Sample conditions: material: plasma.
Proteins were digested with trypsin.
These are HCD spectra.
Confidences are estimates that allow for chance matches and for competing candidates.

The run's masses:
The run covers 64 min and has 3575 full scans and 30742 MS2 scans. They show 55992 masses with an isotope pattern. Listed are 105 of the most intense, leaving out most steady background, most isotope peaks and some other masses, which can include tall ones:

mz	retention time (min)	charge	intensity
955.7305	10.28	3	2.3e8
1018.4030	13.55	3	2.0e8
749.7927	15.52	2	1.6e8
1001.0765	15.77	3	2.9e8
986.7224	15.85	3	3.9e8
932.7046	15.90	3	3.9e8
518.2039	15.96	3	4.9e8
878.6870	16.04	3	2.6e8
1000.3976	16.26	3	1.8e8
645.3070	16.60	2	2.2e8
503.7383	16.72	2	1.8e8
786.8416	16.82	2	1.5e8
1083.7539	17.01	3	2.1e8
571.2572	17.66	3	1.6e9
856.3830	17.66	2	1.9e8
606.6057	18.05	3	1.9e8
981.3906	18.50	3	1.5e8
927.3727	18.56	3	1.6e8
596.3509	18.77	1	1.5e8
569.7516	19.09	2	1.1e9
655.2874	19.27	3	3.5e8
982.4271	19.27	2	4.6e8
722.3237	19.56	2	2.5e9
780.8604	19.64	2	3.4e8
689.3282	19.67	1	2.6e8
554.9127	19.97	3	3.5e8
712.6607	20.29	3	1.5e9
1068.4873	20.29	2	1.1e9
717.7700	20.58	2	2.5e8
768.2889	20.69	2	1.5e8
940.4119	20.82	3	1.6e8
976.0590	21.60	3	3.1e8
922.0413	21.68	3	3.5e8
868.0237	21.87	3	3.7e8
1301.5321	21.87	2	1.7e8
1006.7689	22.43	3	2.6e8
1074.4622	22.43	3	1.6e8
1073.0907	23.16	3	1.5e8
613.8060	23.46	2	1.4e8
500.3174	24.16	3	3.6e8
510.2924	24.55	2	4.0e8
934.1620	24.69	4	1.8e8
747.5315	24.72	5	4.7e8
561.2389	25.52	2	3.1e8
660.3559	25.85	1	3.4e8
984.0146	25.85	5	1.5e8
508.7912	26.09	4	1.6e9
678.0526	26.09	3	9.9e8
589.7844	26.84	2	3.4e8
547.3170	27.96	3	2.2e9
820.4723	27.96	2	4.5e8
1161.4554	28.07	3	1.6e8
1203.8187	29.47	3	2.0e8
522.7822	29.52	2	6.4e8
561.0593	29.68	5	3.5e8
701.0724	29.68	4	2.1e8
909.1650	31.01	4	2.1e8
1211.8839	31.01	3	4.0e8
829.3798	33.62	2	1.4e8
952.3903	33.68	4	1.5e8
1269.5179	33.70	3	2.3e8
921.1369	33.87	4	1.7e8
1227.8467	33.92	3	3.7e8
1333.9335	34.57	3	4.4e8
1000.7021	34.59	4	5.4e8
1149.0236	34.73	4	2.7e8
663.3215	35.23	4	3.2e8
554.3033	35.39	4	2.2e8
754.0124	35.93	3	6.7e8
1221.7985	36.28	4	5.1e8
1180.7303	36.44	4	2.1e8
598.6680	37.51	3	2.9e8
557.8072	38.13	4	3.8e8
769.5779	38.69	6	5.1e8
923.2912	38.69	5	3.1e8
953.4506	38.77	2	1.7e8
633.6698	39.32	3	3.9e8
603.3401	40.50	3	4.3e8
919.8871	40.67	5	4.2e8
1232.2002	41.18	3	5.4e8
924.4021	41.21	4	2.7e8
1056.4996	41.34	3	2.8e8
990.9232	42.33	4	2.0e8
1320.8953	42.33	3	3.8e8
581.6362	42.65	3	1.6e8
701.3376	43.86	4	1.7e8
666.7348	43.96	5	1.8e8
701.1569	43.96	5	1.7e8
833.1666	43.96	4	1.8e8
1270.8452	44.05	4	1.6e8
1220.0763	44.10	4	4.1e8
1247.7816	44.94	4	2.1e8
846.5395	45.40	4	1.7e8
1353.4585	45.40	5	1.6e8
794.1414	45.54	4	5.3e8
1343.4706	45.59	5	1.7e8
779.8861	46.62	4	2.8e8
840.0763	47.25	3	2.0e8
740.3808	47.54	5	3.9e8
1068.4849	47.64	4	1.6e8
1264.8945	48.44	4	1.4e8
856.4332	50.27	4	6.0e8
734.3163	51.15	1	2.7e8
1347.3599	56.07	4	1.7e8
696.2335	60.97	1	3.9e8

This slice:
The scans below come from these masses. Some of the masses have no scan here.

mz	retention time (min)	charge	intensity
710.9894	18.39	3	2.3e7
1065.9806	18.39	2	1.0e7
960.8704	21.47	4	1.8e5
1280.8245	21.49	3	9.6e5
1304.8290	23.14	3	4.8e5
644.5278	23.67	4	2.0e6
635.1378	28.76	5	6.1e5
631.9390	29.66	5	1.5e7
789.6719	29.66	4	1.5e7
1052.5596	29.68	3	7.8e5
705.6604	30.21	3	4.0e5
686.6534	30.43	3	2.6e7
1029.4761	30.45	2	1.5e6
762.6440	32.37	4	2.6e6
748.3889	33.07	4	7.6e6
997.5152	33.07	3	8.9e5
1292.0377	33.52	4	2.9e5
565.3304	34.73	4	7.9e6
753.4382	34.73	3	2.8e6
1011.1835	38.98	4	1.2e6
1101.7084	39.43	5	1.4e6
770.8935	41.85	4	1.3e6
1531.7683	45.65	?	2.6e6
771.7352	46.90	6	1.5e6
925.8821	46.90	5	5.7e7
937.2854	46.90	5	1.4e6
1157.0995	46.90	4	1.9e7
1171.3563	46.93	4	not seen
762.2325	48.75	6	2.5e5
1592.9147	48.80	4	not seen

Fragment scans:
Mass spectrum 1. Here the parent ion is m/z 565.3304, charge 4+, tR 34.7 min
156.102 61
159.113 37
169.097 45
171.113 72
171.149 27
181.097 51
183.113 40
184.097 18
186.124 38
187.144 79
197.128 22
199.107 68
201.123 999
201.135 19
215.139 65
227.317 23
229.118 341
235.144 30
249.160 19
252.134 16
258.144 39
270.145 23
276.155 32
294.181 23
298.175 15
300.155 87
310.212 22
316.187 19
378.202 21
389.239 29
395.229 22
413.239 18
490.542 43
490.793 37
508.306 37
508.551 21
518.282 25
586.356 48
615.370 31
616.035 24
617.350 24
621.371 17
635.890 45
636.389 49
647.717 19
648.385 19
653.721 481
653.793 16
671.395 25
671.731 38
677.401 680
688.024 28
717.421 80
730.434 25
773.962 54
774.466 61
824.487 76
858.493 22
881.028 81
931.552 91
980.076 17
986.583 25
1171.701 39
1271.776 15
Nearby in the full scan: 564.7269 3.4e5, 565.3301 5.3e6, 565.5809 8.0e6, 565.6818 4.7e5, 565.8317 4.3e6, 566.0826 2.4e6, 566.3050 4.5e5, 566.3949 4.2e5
Rank 1: DIAPTLTLYVGKKQLVEIEK (very strong)
Assignments:
- 201.123: a2
- 677.401: y18+++
- 653.721: y17+++
- 229.118: b2
- 931.552: y16++
- 300.155: b3
- 881.028: y15++
- 717.421: y12++
- 187.144: internal TL-CO
- 824.487: y14++
- 171.113: internal PT-CO
- 199.107: internal PT
- 215.139: internal TL
- 774.466: y13++ M+1
- 773.962: y13++
- 181.097: internal PT-H2O
- 636.389: y11++ M+1
- 586.356: y10++
- 169.097: internal AP
- 635.890: y11++
- 490.542: y17++++
- 258.144: y2-H2O
- 1171.701: y10
- 186.124: internal GK
- 490.793: y17++++ M+1
- 508.306: y18++++
- 276.155: y2
- 389.239: y3
- 518.282: y4
- 730.434: y6
- 986.583: y8
- 617.350: y5
- 270.145: internal APT
- 197.128: internal TL-H2O
- 858.493: y7
- 378.202: internal TLY
- 316.187: internal TLT
- 413.239: internal PTLT
- 621.371: y16+++
- 980.076: y17++
- 252.134: internal APT-H2O
- 298.175: internal TLT-H2O

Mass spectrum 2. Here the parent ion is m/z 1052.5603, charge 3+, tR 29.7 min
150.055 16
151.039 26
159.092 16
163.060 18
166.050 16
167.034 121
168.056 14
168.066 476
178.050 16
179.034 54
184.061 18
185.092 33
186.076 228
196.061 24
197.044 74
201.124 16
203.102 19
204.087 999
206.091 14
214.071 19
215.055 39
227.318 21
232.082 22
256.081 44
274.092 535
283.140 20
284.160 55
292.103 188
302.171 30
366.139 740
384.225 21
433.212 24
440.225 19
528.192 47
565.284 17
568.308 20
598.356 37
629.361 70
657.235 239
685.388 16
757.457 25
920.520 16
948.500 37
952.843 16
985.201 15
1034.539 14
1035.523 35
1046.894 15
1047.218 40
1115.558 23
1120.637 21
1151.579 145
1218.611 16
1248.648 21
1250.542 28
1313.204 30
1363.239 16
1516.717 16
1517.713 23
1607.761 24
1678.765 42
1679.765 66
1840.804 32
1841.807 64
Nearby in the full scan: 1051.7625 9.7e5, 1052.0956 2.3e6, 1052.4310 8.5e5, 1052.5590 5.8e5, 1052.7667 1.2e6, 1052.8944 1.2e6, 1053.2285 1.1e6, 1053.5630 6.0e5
Rank 1: TTVMVKNEDSLVFVQTDKSIYKPGQTVK (strong)
Assignments:
- 629.361: y6
- 284.160: b3-H2O
- 185.092: b2-H2O
- 302.171: b3
- 757.457: y7
- 433.212: b4
- 1248.648: y22++
- 1120.637: y10
- 203.102: b2
- 920.520: y8
- 1218.611: b11
- 1046.894: prec-NH3+++
- 985.201: y26+++

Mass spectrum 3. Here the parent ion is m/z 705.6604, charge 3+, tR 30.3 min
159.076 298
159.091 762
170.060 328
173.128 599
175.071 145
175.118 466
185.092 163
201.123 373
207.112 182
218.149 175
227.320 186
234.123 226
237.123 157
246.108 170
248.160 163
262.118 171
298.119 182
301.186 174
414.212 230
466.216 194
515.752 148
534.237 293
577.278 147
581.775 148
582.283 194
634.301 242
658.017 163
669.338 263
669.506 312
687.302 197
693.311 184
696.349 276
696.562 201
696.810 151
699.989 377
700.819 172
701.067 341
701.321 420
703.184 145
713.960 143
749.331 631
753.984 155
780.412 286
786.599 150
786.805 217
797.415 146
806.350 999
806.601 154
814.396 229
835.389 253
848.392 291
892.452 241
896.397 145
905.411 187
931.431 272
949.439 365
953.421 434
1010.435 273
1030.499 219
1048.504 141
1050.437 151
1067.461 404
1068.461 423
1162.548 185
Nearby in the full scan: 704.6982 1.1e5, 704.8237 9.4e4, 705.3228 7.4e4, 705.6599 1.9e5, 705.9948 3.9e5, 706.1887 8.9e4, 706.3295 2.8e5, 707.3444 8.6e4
Rank 1: LYHSEAFTVNFGDTE(+57.02)EAK (very weak) / LYHSEAFTVNFGDTEE(+57.02)AK (very weak) / LYHSEAFTVNFGD(+57.02)TEEAK (very weak)
Assignments under the best match:
- 806.350: y7
- 749.331: y6
- 953.421: y8
- 1068.461: y9 M+1
- 701.321: b6
- 1067.461: y9
- 699.989: prec-NH3+++
- 201.123: y2-NH3
- 949.439: b8
- 534.237: y9++
- 848.392: b7
- 931.431: b8-H2O
- 634.301: y5
- 414.212: b3
- 1030.499: b9-H2O
- 466.216: b8-H2O++
- 1162.548: b10
- 218.149: y2
- 1050.437: y9-NH3
- 515.752: b9-H2O++
- 581.775: b10++
- 1048.504: b9

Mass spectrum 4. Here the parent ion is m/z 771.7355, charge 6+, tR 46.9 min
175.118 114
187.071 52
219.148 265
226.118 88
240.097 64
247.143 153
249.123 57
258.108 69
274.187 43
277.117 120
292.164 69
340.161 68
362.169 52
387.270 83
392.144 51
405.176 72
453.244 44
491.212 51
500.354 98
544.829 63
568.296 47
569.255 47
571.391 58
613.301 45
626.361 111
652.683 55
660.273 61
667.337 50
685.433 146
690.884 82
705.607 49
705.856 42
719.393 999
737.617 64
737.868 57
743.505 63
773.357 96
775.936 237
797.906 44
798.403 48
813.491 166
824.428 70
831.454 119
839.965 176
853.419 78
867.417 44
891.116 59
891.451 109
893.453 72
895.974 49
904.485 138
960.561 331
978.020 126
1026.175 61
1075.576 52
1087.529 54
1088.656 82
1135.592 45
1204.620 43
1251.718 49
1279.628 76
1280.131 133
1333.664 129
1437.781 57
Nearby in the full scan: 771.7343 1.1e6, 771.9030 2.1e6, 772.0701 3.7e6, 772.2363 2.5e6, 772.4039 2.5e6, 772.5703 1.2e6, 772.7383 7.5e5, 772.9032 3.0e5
Rank 1: VFDEFKPLVEEPQNLIKQNC(+57.02)ELFEQLGEYKFQNALLVR (very strong)
Assignments:
- 719.393: y12++
- 960.561: y8
- 219.148: a2
- 775.936: y13++
- 839.965: y14++
- 813.491: y7
- 247.143: b2
- 685.433: y6
- 904.485: y15++
- 1280.131: b21++ M+1
- 1333.664: b11
- 978.020: y16++
- 277.117: internal EF
- 831.454: y14-NH3++
- 175.118: y1
- 626.361: y10++
- 891.451: b22+++ M+1
- 500.354: y4
- 226.118: internal PQ
- 387.270: y3
- 690.884: y11++
- 1088.656: y9
- 853.419: b21+++
- 1279.628: b21++
- 893.453: b15++
- 405.176: internal FEQ
- 258.108: internal EQ
- 292.164: internal YK
- 340.161: internal PQN
- 240.097: internal EQ-H2O
- 544.829: y9++
- 891.116: b22+++
- 571.391: y5
- 249.123: internal EF-CO
- 1437.781: y12
- 187.071: internal GE
- 362.169: b3
- 1075.576: b9
- 392.144: internal FDE
- 491.212: b4
- 667.337: b11++
- 1251.718: y10
- 895.974: y15-NH3++
- 568.296: internal PLVEE
- 453.244: internal PQNL
- 274.187: y2
- 1204.620: b10

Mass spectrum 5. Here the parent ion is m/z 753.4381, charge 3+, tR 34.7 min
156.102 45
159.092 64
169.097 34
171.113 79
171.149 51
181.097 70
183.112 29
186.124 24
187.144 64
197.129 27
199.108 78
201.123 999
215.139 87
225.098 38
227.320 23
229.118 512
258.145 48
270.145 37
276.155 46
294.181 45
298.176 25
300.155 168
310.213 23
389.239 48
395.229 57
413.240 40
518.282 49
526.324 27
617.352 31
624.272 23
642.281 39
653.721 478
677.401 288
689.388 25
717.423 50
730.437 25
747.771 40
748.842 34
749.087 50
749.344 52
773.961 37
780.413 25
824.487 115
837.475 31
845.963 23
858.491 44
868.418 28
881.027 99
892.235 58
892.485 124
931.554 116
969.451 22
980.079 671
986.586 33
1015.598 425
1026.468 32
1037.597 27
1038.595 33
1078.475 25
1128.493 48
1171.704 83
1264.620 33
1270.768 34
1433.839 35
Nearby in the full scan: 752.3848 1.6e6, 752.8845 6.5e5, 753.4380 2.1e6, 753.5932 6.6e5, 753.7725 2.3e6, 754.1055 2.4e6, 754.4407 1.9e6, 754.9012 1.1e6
Same neutral mass as scan 1, at another charge and at about the same time. Recurring here: that scan's y12++, y13++, y14++, y15++, y16++, y17++, y17+++ and y18+++.
Rank 1: DIAPTLTLYVGKKQLVEIEK (very strong)
Assignments:
- 201.123: a2
- 980.079: y17++
- 229.118: b2
- 653.721: y17+++
- 1015.598: y18++
- 677.401: y18+++
- 300.155: b3
- 931.554: y16++
- 824.487: y14++
- 881.027: y15++
- 215.139: internal TL
- 1171.704: y10
- 171.113: internal PT-CO
- 199.108: internal PT
- 181.097: internal PT-H2O
- 187.144: internal TL-CO
- 717.423: y12++
- 518.282: y4
- 258.145: y2-H2O
- 389.239: y3
- 276.155: y2
- 858.491: y7
- 413.240: internal PTLT
- 773.961: y13++
- 270.145: internal APT
- 1433.839: y12
- 1270.768: y11
- 169.097: internal AP
- 986.586: y8
- 617.352: y5
- 197.129: internal TL-H2O
- 526.324: internal PTLTL
- 689.388: internal PTLTLY
- 730.437: y6
- 186.124: internal GK

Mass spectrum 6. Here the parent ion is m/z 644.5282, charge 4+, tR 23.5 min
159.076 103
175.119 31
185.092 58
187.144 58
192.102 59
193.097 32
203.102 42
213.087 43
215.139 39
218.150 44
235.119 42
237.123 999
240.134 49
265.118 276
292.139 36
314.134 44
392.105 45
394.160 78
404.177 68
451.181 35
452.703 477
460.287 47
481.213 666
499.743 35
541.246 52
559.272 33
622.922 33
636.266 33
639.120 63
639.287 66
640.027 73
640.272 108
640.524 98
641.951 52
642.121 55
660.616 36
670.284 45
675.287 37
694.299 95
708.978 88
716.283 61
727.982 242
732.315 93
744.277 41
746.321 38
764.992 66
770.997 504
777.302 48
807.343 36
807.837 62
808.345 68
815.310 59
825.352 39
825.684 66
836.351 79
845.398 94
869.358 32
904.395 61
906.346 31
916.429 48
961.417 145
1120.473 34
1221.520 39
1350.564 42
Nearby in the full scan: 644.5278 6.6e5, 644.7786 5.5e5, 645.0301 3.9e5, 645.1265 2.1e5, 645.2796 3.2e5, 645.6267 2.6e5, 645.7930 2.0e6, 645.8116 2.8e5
Rank 1: no confident match

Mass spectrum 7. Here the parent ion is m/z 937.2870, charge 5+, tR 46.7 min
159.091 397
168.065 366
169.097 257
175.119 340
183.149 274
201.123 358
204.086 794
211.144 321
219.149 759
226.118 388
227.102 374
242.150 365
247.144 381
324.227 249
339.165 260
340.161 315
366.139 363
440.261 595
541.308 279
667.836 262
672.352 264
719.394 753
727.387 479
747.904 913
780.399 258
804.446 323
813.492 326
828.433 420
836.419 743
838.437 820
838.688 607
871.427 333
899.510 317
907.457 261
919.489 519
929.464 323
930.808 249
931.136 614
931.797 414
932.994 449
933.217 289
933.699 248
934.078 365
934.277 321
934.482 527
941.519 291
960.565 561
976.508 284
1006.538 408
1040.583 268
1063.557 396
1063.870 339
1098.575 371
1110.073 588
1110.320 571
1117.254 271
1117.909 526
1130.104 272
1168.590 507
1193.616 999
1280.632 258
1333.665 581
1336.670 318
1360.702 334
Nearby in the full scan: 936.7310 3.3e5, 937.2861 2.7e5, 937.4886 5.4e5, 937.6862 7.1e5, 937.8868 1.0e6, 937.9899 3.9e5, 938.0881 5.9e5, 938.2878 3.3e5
Rank 1: VFDEFKPLVEEPQNLIKQNC(+57.02)ELFEQLGEYK(+57.02)FQNALLVR (very weak) / VFDEFKPLVEEPQNLIKQNC(+57.02)ELFEQLGE(+57.02)YKFQNALLVR (very weak)
Assignments under the best match:
- 747.904: y12++
- 219.149: a2
- 719.394: y11++
- 1333.665: b11
- 960.565: y8
- 932.994: y15++
- 1006.538: y16++
- 247.144: b2
- 175.119: y1
- 813.492: y7
- 804.446: y13++
- 340.161: internal PQN
- 976.508: b8
- 1117.254: y27+++

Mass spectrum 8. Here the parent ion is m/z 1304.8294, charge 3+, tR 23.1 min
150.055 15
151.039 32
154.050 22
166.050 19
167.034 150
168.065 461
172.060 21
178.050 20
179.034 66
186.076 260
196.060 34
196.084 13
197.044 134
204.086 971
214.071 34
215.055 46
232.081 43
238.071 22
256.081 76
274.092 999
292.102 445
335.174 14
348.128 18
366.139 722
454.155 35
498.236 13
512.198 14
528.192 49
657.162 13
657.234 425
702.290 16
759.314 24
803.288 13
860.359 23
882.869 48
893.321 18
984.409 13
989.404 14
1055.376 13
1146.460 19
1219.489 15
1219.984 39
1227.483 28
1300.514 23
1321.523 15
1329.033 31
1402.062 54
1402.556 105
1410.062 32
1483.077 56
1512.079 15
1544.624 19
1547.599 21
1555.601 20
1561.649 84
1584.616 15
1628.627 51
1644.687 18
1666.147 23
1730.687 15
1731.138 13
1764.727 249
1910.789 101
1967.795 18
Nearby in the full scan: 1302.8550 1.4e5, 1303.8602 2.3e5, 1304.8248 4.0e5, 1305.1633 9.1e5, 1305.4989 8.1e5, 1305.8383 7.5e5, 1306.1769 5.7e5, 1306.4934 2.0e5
Rank 1: ISEEN(+2350.83)ETTC(+57.02)YMGK (strong)
Assignments:
- 274.092: NeuAc-H2O oxonium
- 204.086: HexNAc oxonium
- 366.139: HexHexNAc oxonium
- 168.065: HexNAc-2H2O oxonium
- 292.102: NeuAc oxonium
- 657.234: HexHexNAcNeuAc oxonium
- 186.076: HexNAc-H2O oxonium
- 1764.727: Y1
- 1910.789: Y1+Fuc
- 1561.649: Y0
- 528.192: Hex2HexNAc oxonium
- 882.869: Y1++
- 1227.483: b10
- 759.314: y6
- 860.359: y7
- 1146.460: Y4++
- 1967.795: Y2
- 702.290: b6
- 512.198: HexHexNAcFuc oxonium
- 989.404: y8
- 335.174: y3
- 498.236: y4
- 984.409: Y2++

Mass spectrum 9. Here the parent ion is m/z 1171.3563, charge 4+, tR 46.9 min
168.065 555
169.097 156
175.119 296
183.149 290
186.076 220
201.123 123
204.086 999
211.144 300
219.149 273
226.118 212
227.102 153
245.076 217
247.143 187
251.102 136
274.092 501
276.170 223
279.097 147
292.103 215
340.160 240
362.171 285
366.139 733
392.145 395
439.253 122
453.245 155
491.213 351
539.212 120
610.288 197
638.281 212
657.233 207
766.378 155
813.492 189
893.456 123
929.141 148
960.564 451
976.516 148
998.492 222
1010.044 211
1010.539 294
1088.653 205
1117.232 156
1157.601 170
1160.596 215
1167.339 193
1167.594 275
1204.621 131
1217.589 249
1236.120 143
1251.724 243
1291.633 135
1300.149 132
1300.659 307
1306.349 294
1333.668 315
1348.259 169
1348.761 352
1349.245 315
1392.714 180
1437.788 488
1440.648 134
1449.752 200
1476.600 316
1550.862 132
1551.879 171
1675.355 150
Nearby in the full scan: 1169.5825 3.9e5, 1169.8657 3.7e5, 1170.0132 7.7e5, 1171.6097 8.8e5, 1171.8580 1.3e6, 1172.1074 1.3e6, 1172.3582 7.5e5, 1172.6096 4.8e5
Relative to scan 4, the neutral mass is about 57.03 Da heavier. Shared peaks include scan 4's b11, b15++, y1, y7, y8, y9, y10 and y12.
Rank 1: VFDEFKPLVEEPQNLIK(+57.02)QNC(+57.02)ELFEQLGEYKFQNALLVR (strong)
Assignments:
- 1437.788: y12
- 960.564: y8
- 392.145: internal FDE
- 491.213: b4
- 1333.668: b11
- 1300.659: y21++ M+1
- 175.119: y1
- 1306.349: y32+++
- 362.171: b3
- 219.149: a2
- 1251.724: y10
- 340.160: internal PQN
- 638.281: b5
- 1088.653: y9
- 610.288: a5
- 813.492: y7
- 247.143: b2
- 1392.714: y22++
- 1117.232: y27+++
- 453.245: internal PQNL
- 766.378: b6
- 1675.355: y27++
- 976.516: b8
- 1236.120: y20++
- 1291.633: y21-NH3++
- 1300.149: y21++
- 1550.862: y13
- 1204.621: b10
- 893.456: b15++
- 439.253: internal PLVE
- 539.212: internal FDEF

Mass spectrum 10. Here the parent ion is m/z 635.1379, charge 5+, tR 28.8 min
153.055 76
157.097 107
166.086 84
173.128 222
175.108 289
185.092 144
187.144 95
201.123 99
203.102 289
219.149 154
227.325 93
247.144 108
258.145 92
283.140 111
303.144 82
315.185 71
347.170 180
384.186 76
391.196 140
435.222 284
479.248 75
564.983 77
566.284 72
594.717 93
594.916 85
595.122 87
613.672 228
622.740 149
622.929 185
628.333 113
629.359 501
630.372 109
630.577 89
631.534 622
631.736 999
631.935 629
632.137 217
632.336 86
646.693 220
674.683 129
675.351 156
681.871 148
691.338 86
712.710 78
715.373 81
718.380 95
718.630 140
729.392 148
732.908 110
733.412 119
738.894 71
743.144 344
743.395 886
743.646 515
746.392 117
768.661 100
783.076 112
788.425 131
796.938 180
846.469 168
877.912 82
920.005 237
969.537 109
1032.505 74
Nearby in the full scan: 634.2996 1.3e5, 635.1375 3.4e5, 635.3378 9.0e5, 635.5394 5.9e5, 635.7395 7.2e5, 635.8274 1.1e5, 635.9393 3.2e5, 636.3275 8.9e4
Rank 1: TTVM(+15.99)VKNEDSLVFVQTDKSIYKPGQTVK (strong)
Assignments:
- 631.736: prec-NH3^5
- 631.935: prec-NH3^5 M+1
- 631.534: prec-H2O^5
- 629.359: y6
- 203.102: b2
- 175.108: a2
- 920.005: y16++
- 613.672: y16+++
- 646.693: y17+++
- 632.137: prec-NH3^5 M+2
- 796.938: y14++
- 846.469: y15++
- 185.092: b2-H2O
- 788.425: y14-NH3++
- 733.412: y13++ M+1
- 283.140: internal PGQ
- 732.908: y13++
- 969.537: y17++
- 594.717: y26^5
- 258.145: y5-NH3++
- 595.122: y26^5 M+2
- 632.336: prec-NH3^5 M+3
- 594.916: y26^5 M+1
- 384.186: internal PGQT
- 315.185: y6++

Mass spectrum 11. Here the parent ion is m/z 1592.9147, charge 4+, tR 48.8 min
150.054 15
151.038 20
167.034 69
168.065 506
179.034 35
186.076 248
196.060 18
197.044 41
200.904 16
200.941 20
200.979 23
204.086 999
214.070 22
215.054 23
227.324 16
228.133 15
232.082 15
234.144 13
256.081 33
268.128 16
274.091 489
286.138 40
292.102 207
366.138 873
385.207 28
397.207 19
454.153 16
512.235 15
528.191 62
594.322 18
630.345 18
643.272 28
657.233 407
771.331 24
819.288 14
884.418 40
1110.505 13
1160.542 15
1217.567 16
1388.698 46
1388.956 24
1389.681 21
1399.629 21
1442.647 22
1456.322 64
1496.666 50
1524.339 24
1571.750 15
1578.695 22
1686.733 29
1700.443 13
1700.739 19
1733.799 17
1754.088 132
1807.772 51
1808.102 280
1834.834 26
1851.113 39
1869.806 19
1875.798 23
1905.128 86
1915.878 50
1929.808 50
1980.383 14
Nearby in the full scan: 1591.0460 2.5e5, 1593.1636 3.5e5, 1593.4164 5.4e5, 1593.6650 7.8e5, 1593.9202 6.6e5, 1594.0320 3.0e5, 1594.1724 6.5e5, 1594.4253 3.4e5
Rank 1: unidentified

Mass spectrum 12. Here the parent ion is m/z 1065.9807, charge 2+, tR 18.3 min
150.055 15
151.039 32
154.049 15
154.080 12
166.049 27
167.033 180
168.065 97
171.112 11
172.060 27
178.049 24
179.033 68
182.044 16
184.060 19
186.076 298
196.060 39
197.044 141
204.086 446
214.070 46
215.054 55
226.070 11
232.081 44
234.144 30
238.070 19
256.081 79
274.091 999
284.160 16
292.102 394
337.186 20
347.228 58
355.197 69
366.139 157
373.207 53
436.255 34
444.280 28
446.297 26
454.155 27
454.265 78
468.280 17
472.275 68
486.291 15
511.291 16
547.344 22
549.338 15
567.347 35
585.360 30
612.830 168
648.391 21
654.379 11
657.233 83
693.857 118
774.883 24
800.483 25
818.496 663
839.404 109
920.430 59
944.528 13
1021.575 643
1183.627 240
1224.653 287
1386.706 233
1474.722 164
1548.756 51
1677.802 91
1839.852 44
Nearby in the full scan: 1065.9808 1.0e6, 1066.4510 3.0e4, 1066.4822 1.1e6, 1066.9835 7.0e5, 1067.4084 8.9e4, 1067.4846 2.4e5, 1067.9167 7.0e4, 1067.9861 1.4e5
Rank 1: VATTVISK, carrying O-linked sugar of composition HexNAc2Hex2NeuAc2 (+1312.455 Da) at an undetermined site (strong)
Assignments:
- 274.091: NeuAc-H2O oxonium
- 818.496: Y0
- 1021.575: Y1
- 204.086: HexNAc oxonium
- 292.102: NeuAc oxonium
- 186.076: HexNAc-H2O oxonium
- 366.139: HexHexNAc oxonium
- 168.065: HexNAc-2H2O oxonium
- 657.233: HexHexNAcNeuAc oxonium
- 454.265: b5-H2O
- 355.197: b4-H2O
- 472.275: b5
- 347.228: y3
- 373.207: b4
- 567.347: b6-H2O
- 585.360: b6
- 234.144: y2
- 444.280: a5
- 446.297: y4
- 547.344: y5
- 648.391: y6
- 511.291: Y1++
- 171.112: b2
- 654.379: b7-H2O

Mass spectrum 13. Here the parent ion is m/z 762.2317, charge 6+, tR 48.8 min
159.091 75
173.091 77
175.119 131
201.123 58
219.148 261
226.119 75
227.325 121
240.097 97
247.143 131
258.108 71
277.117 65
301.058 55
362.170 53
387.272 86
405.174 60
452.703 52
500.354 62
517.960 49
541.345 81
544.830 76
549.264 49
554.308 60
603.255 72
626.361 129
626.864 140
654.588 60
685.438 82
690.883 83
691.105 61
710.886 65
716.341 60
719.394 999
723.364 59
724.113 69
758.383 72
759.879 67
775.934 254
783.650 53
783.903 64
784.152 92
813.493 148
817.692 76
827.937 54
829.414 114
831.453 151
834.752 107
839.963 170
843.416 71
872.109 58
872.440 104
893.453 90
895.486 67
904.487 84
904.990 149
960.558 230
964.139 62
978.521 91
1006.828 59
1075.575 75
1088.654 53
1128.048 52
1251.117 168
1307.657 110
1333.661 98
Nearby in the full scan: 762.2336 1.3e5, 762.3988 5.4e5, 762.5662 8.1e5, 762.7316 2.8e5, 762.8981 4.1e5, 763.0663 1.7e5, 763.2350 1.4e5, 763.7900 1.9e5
Compared with scan 4, this peptide measures about 57.02 Da lighter. Shared peaks include that scan's y9, y9++, y10++, y11++, y12++, y13++, y14++ and y15++. Moved by the same mass, divided by the ion's charge: that scan's b21++ to 1251.117, b22+++ to 872.109.
Rank 1: VFDEFKPLVEEPQNLIKQNCELFEQLGEYKFQNALLVR (very strong)
Assignments:
- 719.394: y12++
- 219.148: a2
- 775.934: y13++
- 960.558: y8
- 839.963: y14++
- 1251.117: b21++
- 831.453: y14-NH3++
- 904.990: y15++ M+1
- 813.493: y7
- 626.864: y10++ M+1
- 247.143: b2
- 175.119: y1
- 626.361: y10++
- 1307.657: b22++
- 872.440: b22+++ M+1
- 1333.661: b11
- 240.097: internal EQ-H2O
- 893.453: b15++
- 387.272: y3
- 904.487: y15++
- 690.883: y11++
- 685.438: y6
- 544.830: y9++
- 226.119: internal PQ
- 1075.575: b9
- 258.108: internal EQ
- 895.486: y15-H2O++
- 277.117: internal EF
- 710.886: y12-NH3++
- 964.139: b24+++
- 500.354: y4
- 405.174: internal FEQ
- 1006.828: b25+++
- 872.109: b22+++
- 1088.654: y9
- 362.170: b3

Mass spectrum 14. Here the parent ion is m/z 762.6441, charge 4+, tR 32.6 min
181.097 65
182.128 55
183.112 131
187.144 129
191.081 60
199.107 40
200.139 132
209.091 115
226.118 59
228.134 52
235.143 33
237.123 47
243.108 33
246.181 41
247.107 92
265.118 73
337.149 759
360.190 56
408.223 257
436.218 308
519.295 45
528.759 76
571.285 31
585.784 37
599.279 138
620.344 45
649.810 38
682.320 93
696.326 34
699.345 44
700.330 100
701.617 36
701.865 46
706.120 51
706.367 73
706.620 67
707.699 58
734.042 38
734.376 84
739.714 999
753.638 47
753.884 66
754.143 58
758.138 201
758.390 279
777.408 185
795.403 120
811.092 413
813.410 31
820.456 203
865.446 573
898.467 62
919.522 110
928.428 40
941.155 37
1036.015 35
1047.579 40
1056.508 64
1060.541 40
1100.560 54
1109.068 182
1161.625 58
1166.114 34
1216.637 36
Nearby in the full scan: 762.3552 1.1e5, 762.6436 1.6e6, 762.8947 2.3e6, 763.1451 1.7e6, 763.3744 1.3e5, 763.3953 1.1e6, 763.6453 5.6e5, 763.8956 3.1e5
Rank 1: EPQVYTLPPSREEMTKNQVSLTC(+57.02)LVK (very strong)
Assignments:
- 739.714: y19+++
- 337.149: b3-H2O
- 865.446: y22+++
- 811.092: y21+++
- 436.218: b4-H2O
- 758.390: prec-NH3++++
- 820.456: y7
- 758.138: prec-H2O++++
- 777.408: y20+++
- 1109.068: y19++
- 599.279: b5-H2O
- 200.139: internal QV-CO
- 209.091: b2-H2O
- 919.522: y8
- 700.330: b6-H2O
- 247.107: internal YT-H2O
- 265.118: internal YT
- 706.367: y24++++ M+1
- 706.620: y24++++ M+2
- 1056.508: b18-NH3++
- 898.467: y23+++
- 226.118: internal PQ
- 1161.625: y10
- 1100.560: y19-NH3++
- 228.134: internal QV
- 706.120: y24++++
- 237.123: internal YT-CO
- 620.344: y5
- 519.295: y4
- 246.181: y2
- 199.107: a2
- 1060.541: y18++
- 1047.579: y9
- 941.155: y24+++
- 696.326: internal PPSREE
- 243.108: internal NQ
- 813.410: b7-H2O

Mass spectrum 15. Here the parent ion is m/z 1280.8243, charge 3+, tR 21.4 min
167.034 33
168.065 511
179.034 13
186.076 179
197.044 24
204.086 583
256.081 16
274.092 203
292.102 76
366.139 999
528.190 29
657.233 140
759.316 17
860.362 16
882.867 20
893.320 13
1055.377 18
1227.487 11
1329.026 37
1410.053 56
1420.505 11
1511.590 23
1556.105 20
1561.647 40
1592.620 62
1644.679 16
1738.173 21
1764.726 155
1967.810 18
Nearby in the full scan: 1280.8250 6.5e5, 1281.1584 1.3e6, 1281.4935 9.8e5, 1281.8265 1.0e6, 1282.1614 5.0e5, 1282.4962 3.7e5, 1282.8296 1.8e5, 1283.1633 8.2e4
Rank 1: ISEEN(+2278.81)ETTC(+57.02)YMGK (strong)
Assignments:
- 366.139: HexHexNAc oxonium
- 204.086: HexNAc oxonium
- 168.065: HexNAc-2H2O oxonium
- 274.092: NeuAc-H2O oxonium
- 186.076: HexNAc-H2O oxonium
- 1764.726: Y1
- 657.233: HexHexNAcNeuAc oxonium
- 292.102: NeuAc oxonium
- 1561.647: Y0
- 528.190: Hex2HexNAc oxonium
- 882.867: Y1++
- 1967.810: Y2
- 759.316: y6
- 860.362: y7
- 1227.487: b10

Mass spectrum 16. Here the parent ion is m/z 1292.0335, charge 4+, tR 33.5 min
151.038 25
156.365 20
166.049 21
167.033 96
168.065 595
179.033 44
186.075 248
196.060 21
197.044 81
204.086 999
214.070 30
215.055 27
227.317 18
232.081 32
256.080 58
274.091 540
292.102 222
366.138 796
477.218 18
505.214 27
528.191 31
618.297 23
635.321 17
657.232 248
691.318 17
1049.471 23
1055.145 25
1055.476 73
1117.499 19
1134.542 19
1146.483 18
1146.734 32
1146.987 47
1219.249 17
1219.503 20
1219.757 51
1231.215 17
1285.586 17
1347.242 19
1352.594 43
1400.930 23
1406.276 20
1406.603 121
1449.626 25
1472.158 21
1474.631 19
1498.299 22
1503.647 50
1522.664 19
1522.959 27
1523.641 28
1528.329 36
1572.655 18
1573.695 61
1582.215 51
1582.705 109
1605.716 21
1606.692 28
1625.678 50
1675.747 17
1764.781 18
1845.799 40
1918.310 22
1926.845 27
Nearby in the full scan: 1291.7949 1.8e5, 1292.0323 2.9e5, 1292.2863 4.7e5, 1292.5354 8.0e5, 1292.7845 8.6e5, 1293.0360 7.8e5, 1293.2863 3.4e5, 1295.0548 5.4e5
Rank 1: unknown

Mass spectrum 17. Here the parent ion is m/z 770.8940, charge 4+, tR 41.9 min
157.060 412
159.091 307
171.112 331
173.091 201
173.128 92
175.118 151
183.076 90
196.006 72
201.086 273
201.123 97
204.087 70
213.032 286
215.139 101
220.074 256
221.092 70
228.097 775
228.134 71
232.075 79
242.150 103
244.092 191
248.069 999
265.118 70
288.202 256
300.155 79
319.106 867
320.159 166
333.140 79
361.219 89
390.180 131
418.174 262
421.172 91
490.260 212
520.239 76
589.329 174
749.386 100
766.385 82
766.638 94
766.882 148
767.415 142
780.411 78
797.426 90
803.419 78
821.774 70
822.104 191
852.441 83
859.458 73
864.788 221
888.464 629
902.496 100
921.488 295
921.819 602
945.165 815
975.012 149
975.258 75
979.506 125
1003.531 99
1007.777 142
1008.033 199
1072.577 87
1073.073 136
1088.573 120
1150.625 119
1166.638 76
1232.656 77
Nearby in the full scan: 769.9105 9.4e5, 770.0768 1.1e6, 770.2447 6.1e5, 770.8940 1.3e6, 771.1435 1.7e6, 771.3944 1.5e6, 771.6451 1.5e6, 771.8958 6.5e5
Rank 1: SC(+57.02)AVAEYGVYVKVTSIQHWVQKTIAEN (strong)
Assignments:
- 248.069: b2
- 319.106: b3
- 945.165: y25+++
- 888.464: y23+++
- 921.819: y24+++ M+1
- 171.112: internal AV
- 159.091: imm(W)
- 921.488: y24+++
- 201.086: internal AE
- 418.174: b4
- 220.074: a2
- 864.788: y22+++
- 173.091: internal AE-CO
- 244.092: y2-H2O
- 822.104: y21+++ M+1
- 320.159: internal YGV
- 766.882: prec-NH3++++ M+1
- 767.415: y20+++
- 1073.073: y18++ M+1
- 390.180: a4
- 1088.573: y9
- 1150.625: y20++
- 242.150: internal IQ
- 215.139: internal TI
- 902.496: y8
- 201.123: internal VT
- 766.638: prec-NH3++++
- 173.128: internal VT-CO
- 421.172: internal AEYG
- 183.076: internal AE-H2O
- 1072.577: y18++
- 766.385: prec-H2O++++
- 232.075: internal C(+57.02)A
- 300.155: internal VAE
- 333.140: y3
- 803.419: y7
- 228.134: internal VQ
- 821.774: y21+++
- 221.092: internal YG

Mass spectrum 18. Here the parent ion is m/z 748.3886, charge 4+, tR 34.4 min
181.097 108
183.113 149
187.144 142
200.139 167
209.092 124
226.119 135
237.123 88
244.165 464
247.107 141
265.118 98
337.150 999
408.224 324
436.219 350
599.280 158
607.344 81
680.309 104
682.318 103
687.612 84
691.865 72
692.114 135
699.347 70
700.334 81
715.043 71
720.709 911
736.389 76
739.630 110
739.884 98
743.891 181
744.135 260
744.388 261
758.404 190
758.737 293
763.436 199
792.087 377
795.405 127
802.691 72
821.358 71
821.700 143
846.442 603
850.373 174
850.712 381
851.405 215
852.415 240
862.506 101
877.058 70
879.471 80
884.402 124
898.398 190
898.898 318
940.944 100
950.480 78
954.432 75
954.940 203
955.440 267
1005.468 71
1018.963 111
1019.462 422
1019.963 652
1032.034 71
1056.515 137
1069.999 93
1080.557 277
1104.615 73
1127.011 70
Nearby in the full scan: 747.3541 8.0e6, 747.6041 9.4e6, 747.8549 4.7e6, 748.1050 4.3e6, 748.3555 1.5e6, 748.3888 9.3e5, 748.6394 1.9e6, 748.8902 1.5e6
Compared with scan 14, this peptide measures about 57.02 Da lighter. Moved by the same mass, divided by the ion's charge: scan 14's y7 to 763.436, y8 to 862.506, y10 to 1104.615, y18++ to 1032.034, y19++ to 1080.557.
Rank 1: EPQVYTLPPSREEMTKNQVSLTCLVK (strong)
Assignments:
- 337.150: b3-H2O
- 720.709: y19+++
- 846.442: y22+++
- 792.087: y21+++
- 436.219: b4-H2O
- 758.737: y20+++ M+1
- 1080.557: y19++
- 744.388: prec-NH3++++ M+1
- 744.135: prec-NH3++++
- 763.436: y7
- 758.404: y20+++
- 743.891: prec-H2O++++
- 599.280: b5-H2O
- 247.107: internal YT-H2O
- 1056.515: b18-NH3++
- 692.114: y24++++ M+1
- 226.119: internal PQ
- 209.092: b2-H2O
- 862.506: y8
- 265.118: internal YT
- 237.123: internal YT-CO
- 700.334: b6-H2O
- 879.471: y23+++
- 1104.615: y10
- 691.865: y24++++
- 1032.034: y18++

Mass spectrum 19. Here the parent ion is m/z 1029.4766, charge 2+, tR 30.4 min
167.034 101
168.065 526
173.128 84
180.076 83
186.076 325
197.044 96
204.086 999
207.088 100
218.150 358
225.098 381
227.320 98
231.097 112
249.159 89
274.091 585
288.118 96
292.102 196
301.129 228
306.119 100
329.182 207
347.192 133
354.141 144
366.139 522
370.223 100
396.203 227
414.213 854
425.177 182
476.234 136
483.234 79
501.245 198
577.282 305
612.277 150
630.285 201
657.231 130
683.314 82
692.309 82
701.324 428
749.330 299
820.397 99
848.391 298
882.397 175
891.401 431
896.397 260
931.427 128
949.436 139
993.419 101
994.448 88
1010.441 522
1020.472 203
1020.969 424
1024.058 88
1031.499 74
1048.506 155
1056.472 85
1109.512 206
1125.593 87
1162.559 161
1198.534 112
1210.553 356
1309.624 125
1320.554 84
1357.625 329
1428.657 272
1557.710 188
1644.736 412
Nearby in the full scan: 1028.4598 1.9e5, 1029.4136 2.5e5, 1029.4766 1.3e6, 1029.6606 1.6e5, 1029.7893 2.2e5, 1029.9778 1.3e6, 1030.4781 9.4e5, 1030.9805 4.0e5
Rank 1: LYHSEAFTVNFGDTEEAK (very strong)
Assignments:
- 414.213: b3
- 1010.441: y9
- 891.401: y16++
- 701.324: b6
- 1020.969: prec-NH3++
- 1644.736: y15
- 225.098: internal HS
- 218.150: y2
- 1210.553: y11
- 1357.625: y12
- 577.282: y5
- 749.330: y7
- 848.391: b7
- 1428.657: y13
- 896.397: y8
- 301.129: internal YH
- 396.203: b3-H2O
- 329.182: y3-H2O
- 1109.512: y10
- 1020.472: prec-H2O++
- 630.285: b5
- 501.245: b4
- 1557.710: y14
- 425.177: internal HSEA
- 882.397: y16-H2O++
- 1162.559: b10
- 1048.506: b9
- 612.277: b5-H2O
- 354.141: internal HSE
- 949.436: b8
- 476.234: y4
- 347.192: y3
- 931.427: b8-H2O
- 1309.624: b11
- 231.097: internal TE
- 993.419: y9-NH3
- 207.088: internal HS-H2O
- 820.397: a7
- 288.118: internal SEA
- 249.159: a2
- 683.314: b6-H2O
- 692.309: y6
- 483.234: b4-H2O

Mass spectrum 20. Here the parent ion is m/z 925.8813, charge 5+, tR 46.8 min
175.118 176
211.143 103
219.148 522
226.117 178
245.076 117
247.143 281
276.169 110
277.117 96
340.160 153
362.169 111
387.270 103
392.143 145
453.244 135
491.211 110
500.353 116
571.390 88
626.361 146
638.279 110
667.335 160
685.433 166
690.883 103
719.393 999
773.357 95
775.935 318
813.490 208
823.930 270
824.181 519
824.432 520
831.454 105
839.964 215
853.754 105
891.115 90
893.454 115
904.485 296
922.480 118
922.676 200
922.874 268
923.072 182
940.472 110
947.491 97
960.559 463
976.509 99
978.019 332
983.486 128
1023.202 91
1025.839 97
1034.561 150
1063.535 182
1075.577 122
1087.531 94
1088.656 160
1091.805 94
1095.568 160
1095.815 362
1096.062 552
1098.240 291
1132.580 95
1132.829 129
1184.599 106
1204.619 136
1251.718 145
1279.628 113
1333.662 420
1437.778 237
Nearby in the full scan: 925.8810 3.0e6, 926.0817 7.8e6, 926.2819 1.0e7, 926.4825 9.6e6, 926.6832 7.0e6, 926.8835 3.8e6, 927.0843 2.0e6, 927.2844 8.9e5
The same neutral mass as scan 4, in a different charge state and at about the same time. Recurring here: that scan's y10++, y11++, y12, y12++, y13++, y14++, y15++ and y16++.
Rank 1: VFDEFKPLVEEPQNLIKQNC(+57.02)ELFEQLGEYKFQNALLVR (very strong)
Assignments:
- 719.393: y12++
- 219.148: a2
- 960.559: y8
- 1333.662: b11
- 978.019: y16++
- 775.935: y13++
- 904.485: y15++
- 1098.240: y27+++
- 247.143: b2
- 922.874: prec-NH3^5 M+2
- 1437.778: y12
- 839.964: y14++
- 813.490: y7
- 922.676: prec-NH3^5 M+1
- 923.072: prec-NH3^5 M+3
- 1063.535: b26+++
- 226.117: internal PQ
- 175.118: y1
- 685.433: y6
- 1088.656: y9
- 667.335: b11++
- 340.160: internal PQN
- 1034.561: y17++
- 626.361: y10++
- 392.143: internal FDE
- 1251.718: y10
- 1204.619: b10
- 453.244: internal PQNL
- 1075.577: b9
- 922.480: prec-NH3^5
- 245.076: internal DE
- 500.353: y4
- 893.454: b15++
- 1279.628: b21++
- 362.169: b3
- 276.169: internal FK
- 638.279: b5
- 491.211: b4
- 831.454: y14-NH3++
- 211.143: internal PL
- 690.883: y11++
- 387.270: y3
- 976.509: b8
- 947.491: y23+++
- 1025.839: b25+++
- 277.117: internal EF
- 1023.202: y25+++
- 891.115: b22+++
- 571.390: y5

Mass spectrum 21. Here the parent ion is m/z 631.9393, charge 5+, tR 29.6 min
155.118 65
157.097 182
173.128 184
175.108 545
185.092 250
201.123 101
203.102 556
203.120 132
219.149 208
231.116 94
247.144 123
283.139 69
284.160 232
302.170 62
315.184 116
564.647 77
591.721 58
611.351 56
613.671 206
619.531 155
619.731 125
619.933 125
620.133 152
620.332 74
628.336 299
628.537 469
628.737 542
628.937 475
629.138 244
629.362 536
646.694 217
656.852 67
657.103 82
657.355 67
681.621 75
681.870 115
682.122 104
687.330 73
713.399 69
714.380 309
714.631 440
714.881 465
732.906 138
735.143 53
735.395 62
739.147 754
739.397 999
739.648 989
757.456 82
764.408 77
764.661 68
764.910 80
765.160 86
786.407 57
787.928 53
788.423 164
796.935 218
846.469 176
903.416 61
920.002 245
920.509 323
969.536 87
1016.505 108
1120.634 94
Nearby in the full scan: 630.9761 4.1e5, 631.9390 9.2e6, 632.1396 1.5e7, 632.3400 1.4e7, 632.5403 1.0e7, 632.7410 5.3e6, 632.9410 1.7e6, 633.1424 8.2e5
The same neutral mass as scan 2, in a different charge state and at about the same time. Shared peaks include scan 2's b2, b3, y6, y7 and y10.
Rank 1: TTVMVKNEDSLVFVQTDKSIYKPGQTVK (strong)
Assignments:
- 203.102: b2
- 175.108: a2
- 628.737: prec-NH3^5 M+1
- 629.362: y6
- 628.937: prec-NH3^5 M+2
- 628.537: prec-NH3^5
- 920.509: y16++ M+1
- 628.336: prec-H2O^5
- 185.092: b2-H2O
- 920.002: y16++
- 629.138: prec-NH3^5 M+3
- 284.160: b3-H2O
- 796.935: y14++
- 646.694: y17+++
- 613.671: y16+++
- 846.469: y15++
- 788.423: y14-NH3++
- 732.906: y13++
- 315.184: y6++
- 1120.634: y10
- 969.536: y17++
- 757.456: y7
- 564.647: y15+++
- 283.139: internal PGQ
- 713.399: y19+++
- 302.170: b3
- 611.351: y6-H2O
- 787.928: y14-H2O++

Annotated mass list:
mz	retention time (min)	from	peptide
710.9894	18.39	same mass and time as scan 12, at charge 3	VATTVISK with O-linked sugar of composition HexNAc2Hex2NeuAc2 (+1312.455 Da) (unlocalised)
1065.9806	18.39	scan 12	VATTVISK + O-linked sugar of composition HexNAc2Hex2NeuAc2 (+1312.455 Da) (site open)
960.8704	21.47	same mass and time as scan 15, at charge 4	ISEEN(+2278.81)ETTC(+57.02)YMGK
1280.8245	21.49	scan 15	ISEEN(+2278.81)ETTC(+57.02)YMGK
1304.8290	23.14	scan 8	ISEEN(+2350.83)ETTC(+57.02)YMGK
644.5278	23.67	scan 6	unknown
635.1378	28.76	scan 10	TTVM(+15.99)VKNEDSLVFVQTDKSIYKPGQTVK
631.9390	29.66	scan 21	TTVMVKNEDSLVFVQTDKSIYKPGQTVK
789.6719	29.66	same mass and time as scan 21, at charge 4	TTVMVKNEDSLVFVQTDKSIYKPGQTVK
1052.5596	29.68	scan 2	TTVMVKNEDSLVFVQTDKSIYKPGQTVK
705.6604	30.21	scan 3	LYHSEAFTVNFGDTE(+57.02)EAK (only a guess)
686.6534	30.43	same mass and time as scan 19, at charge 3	LYHSEAFTVNFGDTEEAK
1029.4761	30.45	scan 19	LYHSEAFTVNFGDTEEAK
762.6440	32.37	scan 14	EPQVYTLPPSREEMTKNQVSLTC(+57.02)LVK
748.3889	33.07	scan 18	EPQVYTLPPSREEMTKNQVSLTCLVK
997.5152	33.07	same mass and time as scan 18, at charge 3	EPQVYTLPPSREEMTKNQVSLTCLVK
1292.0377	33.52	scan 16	unknown
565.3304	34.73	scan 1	DIAPTLTLYVGKKQLVEIEK
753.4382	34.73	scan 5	DIAPTLTLYVGKKQLVEIEK
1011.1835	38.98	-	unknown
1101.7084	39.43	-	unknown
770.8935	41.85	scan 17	SC(+57.02)AVAEYGVYVKVTSIQHWVQKTIAEN
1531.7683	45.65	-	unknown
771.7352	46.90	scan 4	VFDEFKPLVEEPQNLIKQNC(+57.02)ELFEQLGEYKFQNALLVR
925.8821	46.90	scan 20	VFDEFKPLVEEPQNLIKQNC(+57.02)ELFEQLGEYKFQNALLVR
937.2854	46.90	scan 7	VFDEFKPLVEEPQNLIKQNC(+57.02)ELFEQLGEYK(+57.02)FQNALLVR (only a guess)
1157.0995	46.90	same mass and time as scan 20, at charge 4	VFDEFKPLVEEPQNLIKQNC(+57.02)ELFEQLGEYKFQNALLVR
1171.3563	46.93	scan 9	VFDEFKPLVEEPQNLIK(+57.02)QNC(+57.02)ELFEQLGEYKFQNALLVR
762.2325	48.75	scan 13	VFDEFKPLVEEPQNLIKQNCELFEQLGEYKFQNALLVR
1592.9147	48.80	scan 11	unknown